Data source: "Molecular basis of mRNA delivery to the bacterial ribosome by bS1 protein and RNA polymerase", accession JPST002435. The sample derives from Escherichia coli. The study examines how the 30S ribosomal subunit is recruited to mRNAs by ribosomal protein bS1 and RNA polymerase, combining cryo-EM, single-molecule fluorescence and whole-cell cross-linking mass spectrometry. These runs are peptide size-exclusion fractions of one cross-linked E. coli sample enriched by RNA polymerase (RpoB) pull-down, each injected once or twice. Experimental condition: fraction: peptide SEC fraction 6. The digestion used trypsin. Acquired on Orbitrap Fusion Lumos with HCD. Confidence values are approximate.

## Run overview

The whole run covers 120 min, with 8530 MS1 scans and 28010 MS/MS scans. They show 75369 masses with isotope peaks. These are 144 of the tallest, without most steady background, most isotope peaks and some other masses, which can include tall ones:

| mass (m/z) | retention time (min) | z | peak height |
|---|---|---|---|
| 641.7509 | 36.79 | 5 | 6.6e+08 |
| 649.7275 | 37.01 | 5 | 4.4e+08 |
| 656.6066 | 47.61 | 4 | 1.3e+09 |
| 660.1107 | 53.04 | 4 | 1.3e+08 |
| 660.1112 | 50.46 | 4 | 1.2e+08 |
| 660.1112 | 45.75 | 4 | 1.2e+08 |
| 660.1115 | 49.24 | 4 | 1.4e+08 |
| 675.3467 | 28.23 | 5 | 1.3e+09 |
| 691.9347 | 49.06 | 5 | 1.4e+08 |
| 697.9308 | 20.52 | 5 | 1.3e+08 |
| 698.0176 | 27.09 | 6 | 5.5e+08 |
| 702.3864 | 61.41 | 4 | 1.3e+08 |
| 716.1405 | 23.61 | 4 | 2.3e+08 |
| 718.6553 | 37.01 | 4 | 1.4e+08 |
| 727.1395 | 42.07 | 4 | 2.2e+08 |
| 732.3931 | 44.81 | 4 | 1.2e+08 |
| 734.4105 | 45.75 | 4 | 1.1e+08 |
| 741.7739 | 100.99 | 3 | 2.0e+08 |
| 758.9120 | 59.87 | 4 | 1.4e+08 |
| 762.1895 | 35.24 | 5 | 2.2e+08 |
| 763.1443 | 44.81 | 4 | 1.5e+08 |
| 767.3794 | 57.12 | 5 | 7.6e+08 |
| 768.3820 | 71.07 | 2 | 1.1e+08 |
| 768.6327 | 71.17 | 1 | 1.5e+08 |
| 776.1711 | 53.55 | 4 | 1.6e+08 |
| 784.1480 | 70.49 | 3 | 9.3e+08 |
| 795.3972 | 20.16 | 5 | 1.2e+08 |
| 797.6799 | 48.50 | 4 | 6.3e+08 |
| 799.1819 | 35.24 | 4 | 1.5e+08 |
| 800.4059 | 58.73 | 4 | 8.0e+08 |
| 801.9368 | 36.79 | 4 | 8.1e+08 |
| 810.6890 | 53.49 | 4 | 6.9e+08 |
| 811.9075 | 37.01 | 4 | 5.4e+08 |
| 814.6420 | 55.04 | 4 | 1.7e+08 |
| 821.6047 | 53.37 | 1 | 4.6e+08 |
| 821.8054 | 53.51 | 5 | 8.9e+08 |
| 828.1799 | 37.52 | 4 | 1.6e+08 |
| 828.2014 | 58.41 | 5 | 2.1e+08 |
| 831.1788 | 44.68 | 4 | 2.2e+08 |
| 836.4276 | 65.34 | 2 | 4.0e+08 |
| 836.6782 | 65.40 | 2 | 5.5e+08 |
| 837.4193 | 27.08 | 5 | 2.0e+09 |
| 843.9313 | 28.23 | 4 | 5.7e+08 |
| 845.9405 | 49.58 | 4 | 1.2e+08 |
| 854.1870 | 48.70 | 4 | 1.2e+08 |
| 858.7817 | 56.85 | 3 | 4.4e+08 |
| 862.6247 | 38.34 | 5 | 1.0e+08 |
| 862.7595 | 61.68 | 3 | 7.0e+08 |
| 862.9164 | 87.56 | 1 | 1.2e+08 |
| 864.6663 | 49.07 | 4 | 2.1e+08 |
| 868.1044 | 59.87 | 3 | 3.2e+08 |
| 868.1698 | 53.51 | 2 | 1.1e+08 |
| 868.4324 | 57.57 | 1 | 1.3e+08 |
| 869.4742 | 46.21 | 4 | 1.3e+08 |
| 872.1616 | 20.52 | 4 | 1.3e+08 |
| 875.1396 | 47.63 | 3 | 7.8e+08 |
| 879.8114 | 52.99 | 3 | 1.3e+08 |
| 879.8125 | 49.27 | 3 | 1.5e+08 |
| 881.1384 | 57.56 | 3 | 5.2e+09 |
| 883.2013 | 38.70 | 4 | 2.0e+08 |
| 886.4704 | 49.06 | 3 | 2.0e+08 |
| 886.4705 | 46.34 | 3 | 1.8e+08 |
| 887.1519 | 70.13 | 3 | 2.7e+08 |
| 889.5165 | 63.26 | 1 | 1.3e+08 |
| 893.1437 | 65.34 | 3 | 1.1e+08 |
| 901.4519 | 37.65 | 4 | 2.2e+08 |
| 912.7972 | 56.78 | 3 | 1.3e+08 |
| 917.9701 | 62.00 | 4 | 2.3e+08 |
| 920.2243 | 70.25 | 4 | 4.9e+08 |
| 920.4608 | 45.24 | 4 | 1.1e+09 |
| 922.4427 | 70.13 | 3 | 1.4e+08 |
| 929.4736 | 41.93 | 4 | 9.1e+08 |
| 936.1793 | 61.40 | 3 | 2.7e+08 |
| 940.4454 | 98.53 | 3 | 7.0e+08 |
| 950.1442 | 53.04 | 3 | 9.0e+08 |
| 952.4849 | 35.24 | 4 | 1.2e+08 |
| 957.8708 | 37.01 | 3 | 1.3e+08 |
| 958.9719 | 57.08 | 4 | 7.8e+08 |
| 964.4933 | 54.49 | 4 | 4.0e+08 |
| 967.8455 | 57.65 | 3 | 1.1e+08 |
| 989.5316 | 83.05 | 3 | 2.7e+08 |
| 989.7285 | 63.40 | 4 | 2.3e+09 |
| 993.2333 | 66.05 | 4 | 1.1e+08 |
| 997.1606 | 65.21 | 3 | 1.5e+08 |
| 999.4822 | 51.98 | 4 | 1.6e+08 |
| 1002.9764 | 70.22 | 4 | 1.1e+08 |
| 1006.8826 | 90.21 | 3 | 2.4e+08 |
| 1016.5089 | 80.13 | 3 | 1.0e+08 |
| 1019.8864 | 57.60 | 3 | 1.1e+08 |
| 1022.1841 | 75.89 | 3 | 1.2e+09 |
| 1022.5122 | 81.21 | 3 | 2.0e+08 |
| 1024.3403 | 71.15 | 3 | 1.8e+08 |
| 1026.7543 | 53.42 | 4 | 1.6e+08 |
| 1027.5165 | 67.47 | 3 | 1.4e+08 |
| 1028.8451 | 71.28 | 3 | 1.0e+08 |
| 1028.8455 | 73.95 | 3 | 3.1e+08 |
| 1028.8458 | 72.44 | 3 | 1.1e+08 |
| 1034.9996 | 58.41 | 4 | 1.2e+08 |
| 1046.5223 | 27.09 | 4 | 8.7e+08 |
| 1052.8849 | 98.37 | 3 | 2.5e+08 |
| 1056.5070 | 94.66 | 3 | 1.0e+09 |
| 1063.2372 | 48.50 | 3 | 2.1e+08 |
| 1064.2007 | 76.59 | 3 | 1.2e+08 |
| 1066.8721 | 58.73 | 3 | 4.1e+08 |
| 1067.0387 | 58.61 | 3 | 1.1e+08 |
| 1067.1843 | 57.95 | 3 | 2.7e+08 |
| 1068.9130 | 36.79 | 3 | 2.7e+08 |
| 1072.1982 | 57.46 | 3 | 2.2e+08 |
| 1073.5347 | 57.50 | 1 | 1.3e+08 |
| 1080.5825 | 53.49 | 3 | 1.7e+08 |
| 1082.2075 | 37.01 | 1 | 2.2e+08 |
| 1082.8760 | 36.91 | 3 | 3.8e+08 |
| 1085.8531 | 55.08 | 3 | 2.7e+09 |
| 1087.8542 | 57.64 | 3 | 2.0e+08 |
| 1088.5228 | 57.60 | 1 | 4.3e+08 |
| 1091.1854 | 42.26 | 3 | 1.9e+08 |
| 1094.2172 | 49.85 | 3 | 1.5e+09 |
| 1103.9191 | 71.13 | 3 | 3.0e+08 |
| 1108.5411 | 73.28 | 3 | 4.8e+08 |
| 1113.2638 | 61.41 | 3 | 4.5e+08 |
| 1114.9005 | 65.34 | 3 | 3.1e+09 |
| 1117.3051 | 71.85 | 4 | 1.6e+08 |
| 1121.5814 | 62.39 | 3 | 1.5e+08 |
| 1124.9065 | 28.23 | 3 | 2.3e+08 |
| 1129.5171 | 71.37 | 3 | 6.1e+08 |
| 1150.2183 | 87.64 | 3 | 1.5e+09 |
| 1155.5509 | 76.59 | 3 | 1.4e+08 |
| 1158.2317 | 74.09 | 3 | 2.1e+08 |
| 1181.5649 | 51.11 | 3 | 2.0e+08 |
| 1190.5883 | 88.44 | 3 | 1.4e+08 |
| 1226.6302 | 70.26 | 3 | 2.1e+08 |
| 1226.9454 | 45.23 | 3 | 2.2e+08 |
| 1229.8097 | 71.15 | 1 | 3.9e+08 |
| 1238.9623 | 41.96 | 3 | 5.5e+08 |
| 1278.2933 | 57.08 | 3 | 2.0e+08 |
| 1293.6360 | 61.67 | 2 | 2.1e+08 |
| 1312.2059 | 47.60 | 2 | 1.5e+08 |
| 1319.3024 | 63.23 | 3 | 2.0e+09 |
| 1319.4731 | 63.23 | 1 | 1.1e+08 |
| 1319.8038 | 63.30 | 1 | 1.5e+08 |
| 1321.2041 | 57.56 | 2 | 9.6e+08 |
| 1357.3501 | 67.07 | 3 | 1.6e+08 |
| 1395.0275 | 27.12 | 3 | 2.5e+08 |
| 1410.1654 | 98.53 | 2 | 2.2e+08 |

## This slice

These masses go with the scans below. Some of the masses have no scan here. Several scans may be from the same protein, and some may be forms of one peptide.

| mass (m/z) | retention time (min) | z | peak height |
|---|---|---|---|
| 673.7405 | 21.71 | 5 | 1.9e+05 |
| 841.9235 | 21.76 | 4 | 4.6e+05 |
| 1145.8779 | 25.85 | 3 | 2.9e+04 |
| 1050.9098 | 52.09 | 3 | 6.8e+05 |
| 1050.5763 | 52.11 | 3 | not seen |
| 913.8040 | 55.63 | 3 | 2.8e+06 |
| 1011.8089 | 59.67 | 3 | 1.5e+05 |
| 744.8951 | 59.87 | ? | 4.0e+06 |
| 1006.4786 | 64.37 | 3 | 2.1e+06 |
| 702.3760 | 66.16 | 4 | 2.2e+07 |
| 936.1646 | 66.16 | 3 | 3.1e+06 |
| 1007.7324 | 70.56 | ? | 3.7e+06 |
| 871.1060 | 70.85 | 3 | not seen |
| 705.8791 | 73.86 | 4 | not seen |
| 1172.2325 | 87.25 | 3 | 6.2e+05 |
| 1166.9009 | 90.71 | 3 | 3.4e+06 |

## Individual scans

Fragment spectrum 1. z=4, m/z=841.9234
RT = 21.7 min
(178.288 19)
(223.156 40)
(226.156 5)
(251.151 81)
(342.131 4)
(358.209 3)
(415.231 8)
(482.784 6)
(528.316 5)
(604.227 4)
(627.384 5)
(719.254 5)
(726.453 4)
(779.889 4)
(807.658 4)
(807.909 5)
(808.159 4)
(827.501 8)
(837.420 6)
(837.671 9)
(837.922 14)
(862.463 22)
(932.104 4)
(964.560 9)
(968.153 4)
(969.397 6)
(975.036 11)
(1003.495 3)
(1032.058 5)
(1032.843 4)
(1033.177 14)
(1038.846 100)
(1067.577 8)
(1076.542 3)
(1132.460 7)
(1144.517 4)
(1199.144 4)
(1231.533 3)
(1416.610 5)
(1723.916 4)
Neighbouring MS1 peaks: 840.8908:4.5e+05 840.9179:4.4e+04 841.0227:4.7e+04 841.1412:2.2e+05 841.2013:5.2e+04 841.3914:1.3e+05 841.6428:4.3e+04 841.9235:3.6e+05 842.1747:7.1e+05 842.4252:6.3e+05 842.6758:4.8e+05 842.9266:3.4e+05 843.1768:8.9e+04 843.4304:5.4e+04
Annotation:
mz,ion
358.209,y4
415.231,y5
528.316,y6
627.384,y7
726.453,y8
827.501,y9
964.560,y10
482.784,y10^2
1723.916,y17
862.463,y17^2
975.036,y19^2
1032.058,y20^2
1067.577,y21^2
968.153,y27^3
1038.846,y29^3
1076.542,y30^3
807.658,y30^4
251.151,b2
969.397,b8
1132.460,b9
1231.533,b10
1416.610,b12
1144.517,b20^2
223.156,a2
837.420,precursor-H2O^4
837.671,precursor-NH3^4
226.156,internal PK
342.131,internal PDE
604.227,internal PDEFD
719.254,internal PDEFDD
807.909,y30^4 M+1
808.159,y30^4 M+2
837.922,precursor-NH3^4 M+1
Top hit: HLPDEFDDYVANPKPNGYQSIHTVVLGPGGK (prob. 99%)
Source protein: GTP pyrophosphokinase (relA, P0AG22)

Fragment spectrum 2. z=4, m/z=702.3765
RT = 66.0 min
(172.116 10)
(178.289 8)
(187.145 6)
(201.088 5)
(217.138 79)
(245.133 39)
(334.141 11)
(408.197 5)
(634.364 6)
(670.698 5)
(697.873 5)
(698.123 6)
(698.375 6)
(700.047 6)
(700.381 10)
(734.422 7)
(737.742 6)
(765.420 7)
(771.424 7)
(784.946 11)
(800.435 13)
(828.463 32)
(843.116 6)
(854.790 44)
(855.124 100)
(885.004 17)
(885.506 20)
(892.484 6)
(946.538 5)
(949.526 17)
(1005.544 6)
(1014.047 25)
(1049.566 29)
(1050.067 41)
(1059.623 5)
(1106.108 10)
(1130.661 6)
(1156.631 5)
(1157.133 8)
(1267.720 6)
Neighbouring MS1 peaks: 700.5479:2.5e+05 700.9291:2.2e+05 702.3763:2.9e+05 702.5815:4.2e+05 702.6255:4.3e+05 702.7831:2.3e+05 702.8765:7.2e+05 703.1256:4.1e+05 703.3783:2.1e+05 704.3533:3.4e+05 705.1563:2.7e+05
Annotation:
mz,ion
946.538,y8
1059.623,y9
1130.661,y10
1267.720,y11
634.364,y11^2
734.422,y13^2
784.946,y14^2
828.463,y15^2
885.004,y16^2
949.526,y17^2
1014.047,y18^2
1049.566,y19^2
700.047,y19^3
1106.108,y20^2
737.742,y20^3
1156.631,y21^2
771.424,y21^3
800.435,y22^3
854.790,y23^3
892.484,y24^3
245.133,b2
408.197,b3
217.138,a2
697.873,precursor-H2O^4
698.123,precursor-NH3^4
201.088,internal AE
698.375,precursor-NH3^4 M+1
700.381,y19^3 M+1
855.124,y23^3 M+1
885.506,y16^2 M+1
1050.067,y19^2 M+1
1157.133,y21^2 M+1
Top hit: MIYSTLAEELSTTVHALALHTYTIK (prob. 99%)
Source protein: DNA-binding transcriptional regulator BolA (bolA, P0ABE2)

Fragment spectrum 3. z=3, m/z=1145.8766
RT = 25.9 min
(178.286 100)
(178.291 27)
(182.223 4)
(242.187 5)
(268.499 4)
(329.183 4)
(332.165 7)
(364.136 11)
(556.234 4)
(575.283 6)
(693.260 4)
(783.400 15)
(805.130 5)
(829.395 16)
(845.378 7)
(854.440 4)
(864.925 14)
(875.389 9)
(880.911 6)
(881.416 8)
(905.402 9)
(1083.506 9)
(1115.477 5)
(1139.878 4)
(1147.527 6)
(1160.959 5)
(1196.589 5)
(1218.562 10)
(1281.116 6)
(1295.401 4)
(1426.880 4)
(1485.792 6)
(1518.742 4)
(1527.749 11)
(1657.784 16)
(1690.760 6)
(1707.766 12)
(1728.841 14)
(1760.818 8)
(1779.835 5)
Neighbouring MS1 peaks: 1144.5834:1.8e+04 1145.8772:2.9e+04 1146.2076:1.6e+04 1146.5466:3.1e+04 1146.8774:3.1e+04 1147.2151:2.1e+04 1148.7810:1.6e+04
Annotation: no assignments
Top hit: none found

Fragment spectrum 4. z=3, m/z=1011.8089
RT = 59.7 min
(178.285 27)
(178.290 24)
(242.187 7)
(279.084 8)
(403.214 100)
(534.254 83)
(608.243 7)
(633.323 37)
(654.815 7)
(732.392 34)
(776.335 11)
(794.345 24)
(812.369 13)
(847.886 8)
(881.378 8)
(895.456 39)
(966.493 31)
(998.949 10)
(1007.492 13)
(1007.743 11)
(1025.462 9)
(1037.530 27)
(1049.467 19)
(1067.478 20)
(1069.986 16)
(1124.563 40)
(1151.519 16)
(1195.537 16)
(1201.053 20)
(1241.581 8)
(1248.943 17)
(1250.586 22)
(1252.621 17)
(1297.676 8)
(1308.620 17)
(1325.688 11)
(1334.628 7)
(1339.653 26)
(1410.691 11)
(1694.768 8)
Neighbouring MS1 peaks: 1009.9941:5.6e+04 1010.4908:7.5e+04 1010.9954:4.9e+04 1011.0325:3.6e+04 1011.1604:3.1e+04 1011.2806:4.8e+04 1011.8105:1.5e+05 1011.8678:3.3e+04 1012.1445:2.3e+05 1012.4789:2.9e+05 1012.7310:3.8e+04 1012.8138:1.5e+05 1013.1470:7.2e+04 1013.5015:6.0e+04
Annotation:
mz,ion
403.214,y3
534.254,y4
633.323,y5
732.392,y6
895.456,y7
966.493,y8
1037.530,y9
1124.563,y10
1252.621,y11
1339.653,y12
1410.691,y13
279.084,b2
608.243,b5
794.345,b7
881.378,b8
1067.478,b10
1195.537,b11
1308.620,b12
1694.768,b16
776.335,b7-H2O
1049.467,b10-H2O
Top hit: M[Oxidation]MLTDSVSSVQIEDAASQSAAYVVMPMR (prob. 85%) / MM[Oxidation]LTDSVSSVQIEDAASQSAAYVVMPMR (prob. 15%)
Source protein: Beta sliding clamp (dnaN, P0A990)

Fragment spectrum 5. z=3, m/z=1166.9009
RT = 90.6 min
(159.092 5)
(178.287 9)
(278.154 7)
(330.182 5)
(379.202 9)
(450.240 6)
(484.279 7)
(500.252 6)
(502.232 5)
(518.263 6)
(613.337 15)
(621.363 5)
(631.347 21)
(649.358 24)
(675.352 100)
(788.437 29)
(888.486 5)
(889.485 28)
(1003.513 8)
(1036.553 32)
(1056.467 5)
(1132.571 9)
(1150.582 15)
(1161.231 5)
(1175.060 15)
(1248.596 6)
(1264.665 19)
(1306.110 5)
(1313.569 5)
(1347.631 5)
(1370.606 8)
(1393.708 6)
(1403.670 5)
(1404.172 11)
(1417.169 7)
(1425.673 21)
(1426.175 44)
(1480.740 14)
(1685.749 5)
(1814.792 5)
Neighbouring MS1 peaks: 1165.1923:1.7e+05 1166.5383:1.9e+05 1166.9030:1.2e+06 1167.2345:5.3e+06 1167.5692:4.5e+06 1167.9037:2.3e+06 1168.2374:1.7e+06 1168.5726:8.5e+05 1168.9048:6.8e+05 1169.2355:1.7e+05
Annotation:
mz,ion
278.154,y2
379.202,y3
450.240,y4
675.352,y6
788.437,y7
889.485,y8
1036.553,y9
1264.665,y11
1393.708,y12
1480.740,y13
1175.060,y20^2
1248.596,y21^2
1306.110,y22^2
1425.673,y25^2
649.358,b6
888.486,b9
1003.513,b10
1150.582,b11
1417.169,y25-NH3^2
330.182,b3-H2O
518.263,b5-H2O
631.347,b6-H2O
1132.571,b11-H2O
621.363,a6
1161.231,precursor-NH3^3
502.232,internal PAADF
159.092,W immonium
1426.175,y25^2 M+1
Top hit: FSLSTLPAADFPNLDDWQSEVEFTLPQATMK (prob. 90%)
Source protein: Beta sliding clamp (dnaN, P0A990)

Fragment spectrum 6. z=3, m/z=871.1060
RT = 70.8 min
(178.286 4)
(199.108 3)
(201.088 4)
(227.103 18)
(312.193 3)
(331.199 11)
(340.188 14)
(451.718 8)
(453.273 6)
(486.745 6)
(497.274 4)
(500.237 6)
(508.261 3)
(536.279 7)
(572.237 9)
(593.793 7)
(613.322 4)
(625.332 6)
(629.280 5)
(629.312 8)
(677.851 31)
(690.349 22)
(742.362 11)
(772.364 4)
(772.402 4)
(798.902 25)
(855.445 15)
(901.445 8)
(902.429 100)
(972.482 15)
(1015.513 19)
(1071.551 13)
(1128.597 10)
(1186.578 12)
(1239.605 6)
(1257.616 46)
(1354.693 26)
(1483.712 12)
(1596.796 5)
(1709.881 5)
Annotation:
mz,ion
331.199,y3
690.349,y6
902.429,y8
451.718,y8^2
1015.513,y9
508.261,y9^2
1128.597,y10
1354.693,y12
677.851,y12^2
497.274,b6
625.332,b7
772.402,b8
901.445,b9
972.482,b10
1071.551,b11
1186.578,b12
1257.616,b13
1483.712,b15
1596.796,b16
1709.881,b17
1239.605,b13-H2O
199.108,internal PE-CO
201.088,internal EA
227.103,internal PE
340.188,internal PEI
453.273,internal PEII
572.237,internal PDPFD
Top hit: SPAGAIQFEAVDAPEIIPDPFDPSK (prob. 60%) / PSAGAIQFEAVDAPEIIPDPFDPSK (prob. 35%)
Source protein: Catalase-peroxidase 1 (katG1, Q7A978) (or a close relative), if the peptide is right

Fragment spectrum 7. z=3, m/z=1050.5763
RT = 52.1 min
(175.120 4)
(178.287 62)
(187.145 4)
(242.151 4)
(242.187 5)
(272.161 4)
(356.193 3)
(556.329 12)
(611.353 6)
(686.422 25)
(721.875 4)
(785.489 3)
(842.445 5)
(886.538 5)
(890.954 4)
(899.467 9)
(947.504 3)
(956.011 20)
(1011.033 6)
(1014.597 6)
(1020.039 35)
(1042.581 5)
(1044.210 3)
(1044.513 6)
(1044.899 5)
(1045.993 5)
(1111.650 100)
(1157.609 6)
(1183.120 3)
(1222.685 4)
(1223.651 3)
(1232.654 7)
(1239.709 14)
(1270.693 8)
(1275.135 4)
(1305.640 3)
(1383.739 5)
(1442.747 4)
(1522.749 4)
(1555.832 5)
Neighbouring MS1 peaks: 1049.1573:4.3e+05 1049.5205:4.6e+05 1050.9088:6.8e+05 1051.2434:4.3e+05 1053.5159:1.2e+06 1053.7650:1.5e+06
Annotation:
mz,ion
175.120,y1
686.422,y6
785.489,y7
886.538,y8
1014.597,y10
1111.650,y11
556.329,y11^2
1239.709,y12
272.161,b3
1042.581,b10
1157.609,b11
1270.693,b12
1442.747,b14
721.875,b14^2
1555.832,b15
842.445,b16^2
899.467,b17^2
956.011,b18^2
1020.039,b19^2
1183.120,b23^2
1232.654,b24^2
1222.685,y12-NH3
611.353,y12-H2O^2
890.954,b17-NH3^2
947.504,b18-NH3^2
1011.033,b19-H2O^2
1223.651,b24-H2O^2
187.145,a2
1044.899,precursor-NH3^3
242.151,internal LQ
242.187,internal KI
356.193,internal LQN
Top hit: TLGLTGEEKIDIGDLQNLQPGATVPVTLTR (prob. 99%)
Source protein: Aconitate hydratase A (acnA, P25516)

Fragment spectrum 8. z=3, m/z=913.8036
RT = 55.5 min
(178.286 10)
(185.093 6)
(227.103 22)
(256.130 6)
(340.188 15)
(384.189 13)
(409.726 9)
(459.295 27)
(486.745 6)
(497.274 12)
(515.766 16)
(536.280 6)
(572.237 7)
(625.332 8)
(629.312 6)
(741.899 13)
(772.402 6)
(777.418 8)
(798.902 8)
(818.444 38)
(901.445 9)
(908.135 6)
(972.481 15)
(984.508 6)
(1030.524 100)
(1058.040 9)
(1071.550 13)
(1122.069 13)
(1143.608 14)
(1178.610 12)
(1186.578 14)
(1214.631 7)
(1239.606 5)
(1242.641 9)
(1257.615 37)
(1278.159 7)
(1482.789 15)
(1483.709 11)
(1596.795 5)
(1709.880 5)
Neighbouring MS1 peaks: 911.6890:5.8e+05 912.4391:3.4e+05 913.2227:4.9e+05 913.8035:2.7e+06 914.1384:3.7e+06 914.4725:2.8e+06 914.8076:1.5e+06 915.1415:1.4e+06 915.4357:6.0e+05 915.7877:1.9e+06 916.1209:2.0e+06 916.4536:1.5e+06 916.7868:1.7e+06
Annotation:
mz,ion
459.295,y4
818.444,y7
409.726,y7^2
1030.524,y9
515.766,y9^2
1143.608,y10
1482.789,y13
741.899,y13^2
777.418,y14^2
984.508,y18^2
1058.040,y19^2
1122.069,y20^2
1178.610,y21^2
1242.641,y23^2
1278.159,y24^2
185.093,b2
256.130,b3
384.189,b5
497.274,b6
625.332,b7
772.402,b8
901.445,b9
972.481,b10
1071.550,b11
1186.578,b12
1257.615,b13
1483.709,b15
1596.795,b16
1709.880,b17
1239.606,b13-H2O
908.135,precursor-NH3^3
227.103,internal PE
340.188,internal PEI
572.237,internal PDPFD
Top hit: PSAGAIQFEAVDAPEIIPDPFDPSKK (prob. 50%) / SPAGAIQFEAVDAPEIIPDPFDPSKK (prob. 25%)

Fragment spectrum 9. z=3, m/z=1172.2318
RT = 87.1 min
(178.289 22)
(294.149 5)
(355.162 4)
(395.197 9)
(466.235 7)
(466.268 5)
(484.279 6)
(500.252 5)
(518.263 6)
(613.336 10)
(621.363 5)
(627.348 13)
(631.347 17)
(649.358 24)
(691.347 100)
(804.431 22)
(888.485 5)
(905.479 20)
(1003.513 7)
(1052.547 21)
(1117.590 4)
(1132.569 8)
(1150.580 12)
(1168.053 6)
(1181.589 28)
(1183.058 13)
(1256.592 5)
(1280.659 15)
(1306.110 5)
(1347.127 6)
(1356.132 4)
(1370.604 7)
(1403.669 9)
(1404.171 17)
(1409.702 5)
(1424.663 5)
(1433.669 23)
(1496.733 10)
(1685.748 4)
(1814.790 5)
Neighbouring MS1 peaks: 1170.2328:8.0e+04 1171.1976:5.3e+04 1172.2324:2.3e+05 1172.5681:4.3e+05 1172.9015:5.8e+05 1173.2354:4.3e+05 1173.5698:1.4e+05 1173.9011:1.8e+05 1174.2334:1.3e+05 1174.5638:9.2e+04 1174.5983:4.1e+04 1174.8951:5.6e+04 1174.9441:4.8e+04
Compared with scan 5, the neutral mass is about 15.99 Da heavier. Shared peaks include that scan's b6, b9, b10 and b11. Moved by the same mass: that scan's y2 to 294.149, y3 to 395.197, y4 to 466.235, y6 to 691.347, y7 to 804.431.
Annotation:
mz,ion
294.149,y2
395.197,y3
466.235,y4
691.347,y6
804.431,y7
905.479,y8
1052.547,y9
1181.589,y10
1280.659,y11
1409.702,y12
1496.733,y13
1183.058,y20^2
1256.592,y21^2
1433.669,y25^2
649.358,b6
888.485,b9
1003.513,b10
1150.580,b11
627.348,y6-CH4SO
1117.590,y10-CH4SO
1424.663,y25-H2O^2
518.263,b5-H2O
631.347,b6-H2O
1132.569,b11-H2O
621.363,a6
355.162,internal PAAD
Top hit: FSLSTLPAADFPNLDDWQSEVEFTLPQATM[Oxidation]K (prob. 99%)
Source protein: Beta sliding clamp (dnaN, P0A990)

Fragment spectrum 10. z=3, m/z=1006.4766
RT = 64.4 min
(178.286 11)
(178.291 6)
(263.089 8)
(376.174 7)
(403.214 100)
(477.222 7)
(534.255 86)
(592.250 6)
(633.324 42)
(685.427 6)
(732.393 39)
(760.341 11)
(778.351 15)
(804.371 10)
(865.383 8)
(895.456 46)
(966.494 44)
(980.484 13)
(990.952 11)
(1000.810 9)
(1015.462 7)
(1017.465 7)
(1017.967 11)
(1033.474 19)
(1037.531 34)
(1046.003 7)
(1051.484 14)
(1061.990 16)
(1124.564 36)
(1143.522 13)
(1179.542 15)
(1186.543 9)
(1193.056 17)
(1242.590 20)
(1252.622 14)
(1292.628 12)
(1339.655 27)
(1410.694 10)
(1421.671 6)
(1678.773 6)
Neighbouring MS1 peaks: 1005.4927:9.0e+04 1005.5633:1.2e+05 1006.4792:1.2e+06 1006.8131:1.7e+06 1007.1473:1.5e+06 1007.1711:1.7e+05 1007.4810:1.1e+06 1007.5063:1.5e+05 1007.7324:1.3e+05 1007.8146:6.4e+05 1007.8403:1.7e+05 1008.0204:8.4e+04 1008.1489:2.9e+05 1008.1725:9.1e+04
Relative to scan 4, the neutral mass is about 16.00 Da lighter. Recurring here: that scan's y6, y7, y8, y9, y10, y11, y12 and y13. Shifted by that mass: scan 4's b2 to 263.089, b5 to 592.250, b7 to 778.351, b8 to 865.383, b10 to 1051.484.
Annotation:
mz,ion
403.214,y3
534.255,y4
633.324,y5
732.393,y6
895.456,y7
966.494,y8
1037.531,y9
1124.564,y10
1252.622,y11
1339.655,y12
1410.694,y13
263.089,b2
376.174,b3
477.222,b4
592.250,b5
778.351,b7
865.383,b8
1051.484,b10
1179.542,b11
1292.628,b12
1421.671,b13
1678.773,b16
760.341,b7-H2O
1033.474,b10-H2O
1000.810,precursor-NH3^3
Top hit: MMLTDSVSSVQIEDAASQSAAYVVMPMR (prob. 99%)
Source protein: Beta sliding clamp (dnaN, P0A990)

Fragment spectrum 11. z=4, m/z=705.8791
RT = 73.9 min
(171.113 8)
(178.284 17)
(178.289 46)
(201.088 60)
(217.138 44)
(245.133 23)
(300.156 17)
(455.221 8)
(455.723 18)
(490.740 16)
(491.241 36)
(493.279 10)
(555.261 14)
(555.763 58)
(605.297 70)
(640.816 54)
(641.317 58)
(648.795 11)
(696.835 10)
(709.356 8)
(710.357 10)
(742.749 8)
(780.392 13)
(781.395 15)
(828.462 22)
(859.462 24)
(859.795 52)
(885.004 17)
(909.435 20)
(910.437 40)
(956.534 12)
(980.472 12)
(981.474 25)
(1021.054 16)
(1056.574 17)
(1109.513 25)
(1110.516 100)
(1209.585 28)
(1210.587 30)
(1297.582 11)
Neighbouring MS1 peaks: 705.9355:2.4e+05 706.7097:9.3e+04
Annotation:
mz,ion
828.462,y15^2
885.004,y16^2
956.534,y17^2
1021.054,y18^2
1056.574,y19^2
859.462,y23^3
245.133,b2
709.356,b6
780.392,b7
909.435,b8
217.138,a2
859.795,y23^3 M+1
Top hit: MIYSTLAEE[Methyl]LSTTVHALALHTYTIK (prob. 35%)
Source protein: DNA-binding transcriptional regulator BolA (bolA, P0ABE2), if the peptide is right

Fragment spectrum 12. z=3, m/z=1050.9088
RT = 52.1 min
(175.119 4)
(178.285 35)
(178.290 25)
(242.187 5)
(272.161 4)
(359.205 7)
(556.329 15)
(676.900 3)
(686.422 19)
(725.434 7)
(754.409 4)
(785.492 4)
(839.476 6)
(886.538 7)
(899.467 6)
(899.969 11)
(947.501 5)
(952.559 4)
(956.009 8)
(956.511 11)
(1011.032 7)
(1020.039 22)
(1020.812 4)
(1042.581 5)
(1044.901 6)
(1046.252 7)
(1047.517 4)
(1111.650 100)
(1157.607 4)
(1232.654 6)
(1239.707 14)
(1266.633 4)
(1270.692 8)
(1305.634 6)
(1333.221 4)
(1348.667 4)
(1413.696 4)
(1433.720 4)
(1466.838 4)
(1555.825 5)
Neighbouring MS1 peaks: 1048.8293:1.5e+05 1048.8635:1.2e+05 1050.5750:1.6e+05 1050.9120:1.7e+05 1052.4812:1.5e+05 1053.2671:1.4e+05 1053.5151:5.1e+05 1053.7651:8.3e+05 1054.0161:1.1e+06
Annotation:
mz,ion
175.119,y1
686.422,y6
785.492,y7
886.538,y8
1111.650,y11
556.329,y11^2
1239.707,y12
676.900,y13^2
1466.838,y14
272.161,b3
1042.581,b10
1157.607,b11
1270.692,b12
1555.825,b15
899.467,b17^2
956.009,b18^2
1020.039,b19^2
1232.654,b24^2
947.501,b18-NH3^2
1011.032,b19-H2O^2
1044.901,precursor-NH3^3
242.187,internal KI
899.969,b17^2 M+1
956.511,b18^2 M+1
Top hit: TLGLTGEEKIDIGDLQNLQPGATVPVTLTR picked at isotope +1 (prob. 90%)
Source protein: Aconitate hydratase A (acnA, P25516)

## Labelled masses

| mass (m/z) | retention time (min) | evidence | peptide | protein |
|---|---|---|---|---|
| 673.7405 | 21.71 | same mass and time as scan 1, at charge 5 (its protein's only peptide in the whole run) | HLPDEFDDYVANPKPNGYQSIHTVVLGPGGK | relA (rests on one peptide) |
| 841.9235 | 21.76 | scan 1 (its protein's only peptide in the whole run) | HLPDEFDDYVANPKPNGYQSIHTVVLGPGGK | relA (rests on one peptide) |
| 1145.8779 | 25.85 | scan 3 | unassigned | - |
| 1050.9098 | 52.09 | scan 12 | TLGLTGEEKIDIGDLQNLQPGATVPVTLTR picked at isotope +1 | acnA |
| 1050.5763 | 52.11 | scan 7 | TLGLTGEEKIDIGDLQNLQPGATVPVTLTR | acnA |
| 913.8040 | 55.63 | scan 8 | PSAGAIQFEAVDAPEIIPDPFDPSKK (only a guess) | - |
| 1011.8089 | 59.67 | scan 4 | M[Oxidation]MLTDSVSSVQIEDAASQSAAYVVMPMR (site uncertain) | dnaN |
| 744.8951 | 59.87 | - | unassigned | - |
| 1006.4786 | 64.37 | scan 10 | MMLTDSVSSVQIEDAASQSAAYVVMPMR | dnaN |
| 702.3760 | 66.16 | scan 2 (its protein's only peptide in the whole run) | MIYSTLAEELSTTVHALALHTYTIK | bolA (rests on one peptide) |
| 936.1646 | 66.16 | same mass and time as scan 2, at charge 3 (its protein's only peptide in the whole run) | MIYSTLAEELSTTVHALALHTYTIK | bolA (rests on one peptide) |
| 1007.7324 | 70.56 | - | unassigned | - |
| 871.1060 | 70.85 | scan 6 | SPAGAIQFEAVDAPEIIPDPFDPSK (uncertain) | katG1 (or a close relative), if the peptide is right |
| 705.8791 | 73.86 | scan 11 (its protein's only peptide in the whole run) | MIYSTLAEE[Methyl]LSTTVHALALHTYTIK (only a guess) | bolA, if the peptide is right (rests on one peptide) |
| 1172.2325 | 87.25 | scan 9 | FSLSTLPAADFPNLDDWQSEVEFTLPQATM[Oxidation]K | dnaN |
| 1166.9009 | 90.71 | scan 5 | FSLSTLPAADFPNLDDWQSEVEFTLPQATMK | dnaN |

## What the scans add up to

- Scans 4, 5, 9 and 10: 2 peptides of Beta sliding clamp (dnaN, P0A990). These scans cover residues 106-136 and 338-365 of its 366 residues.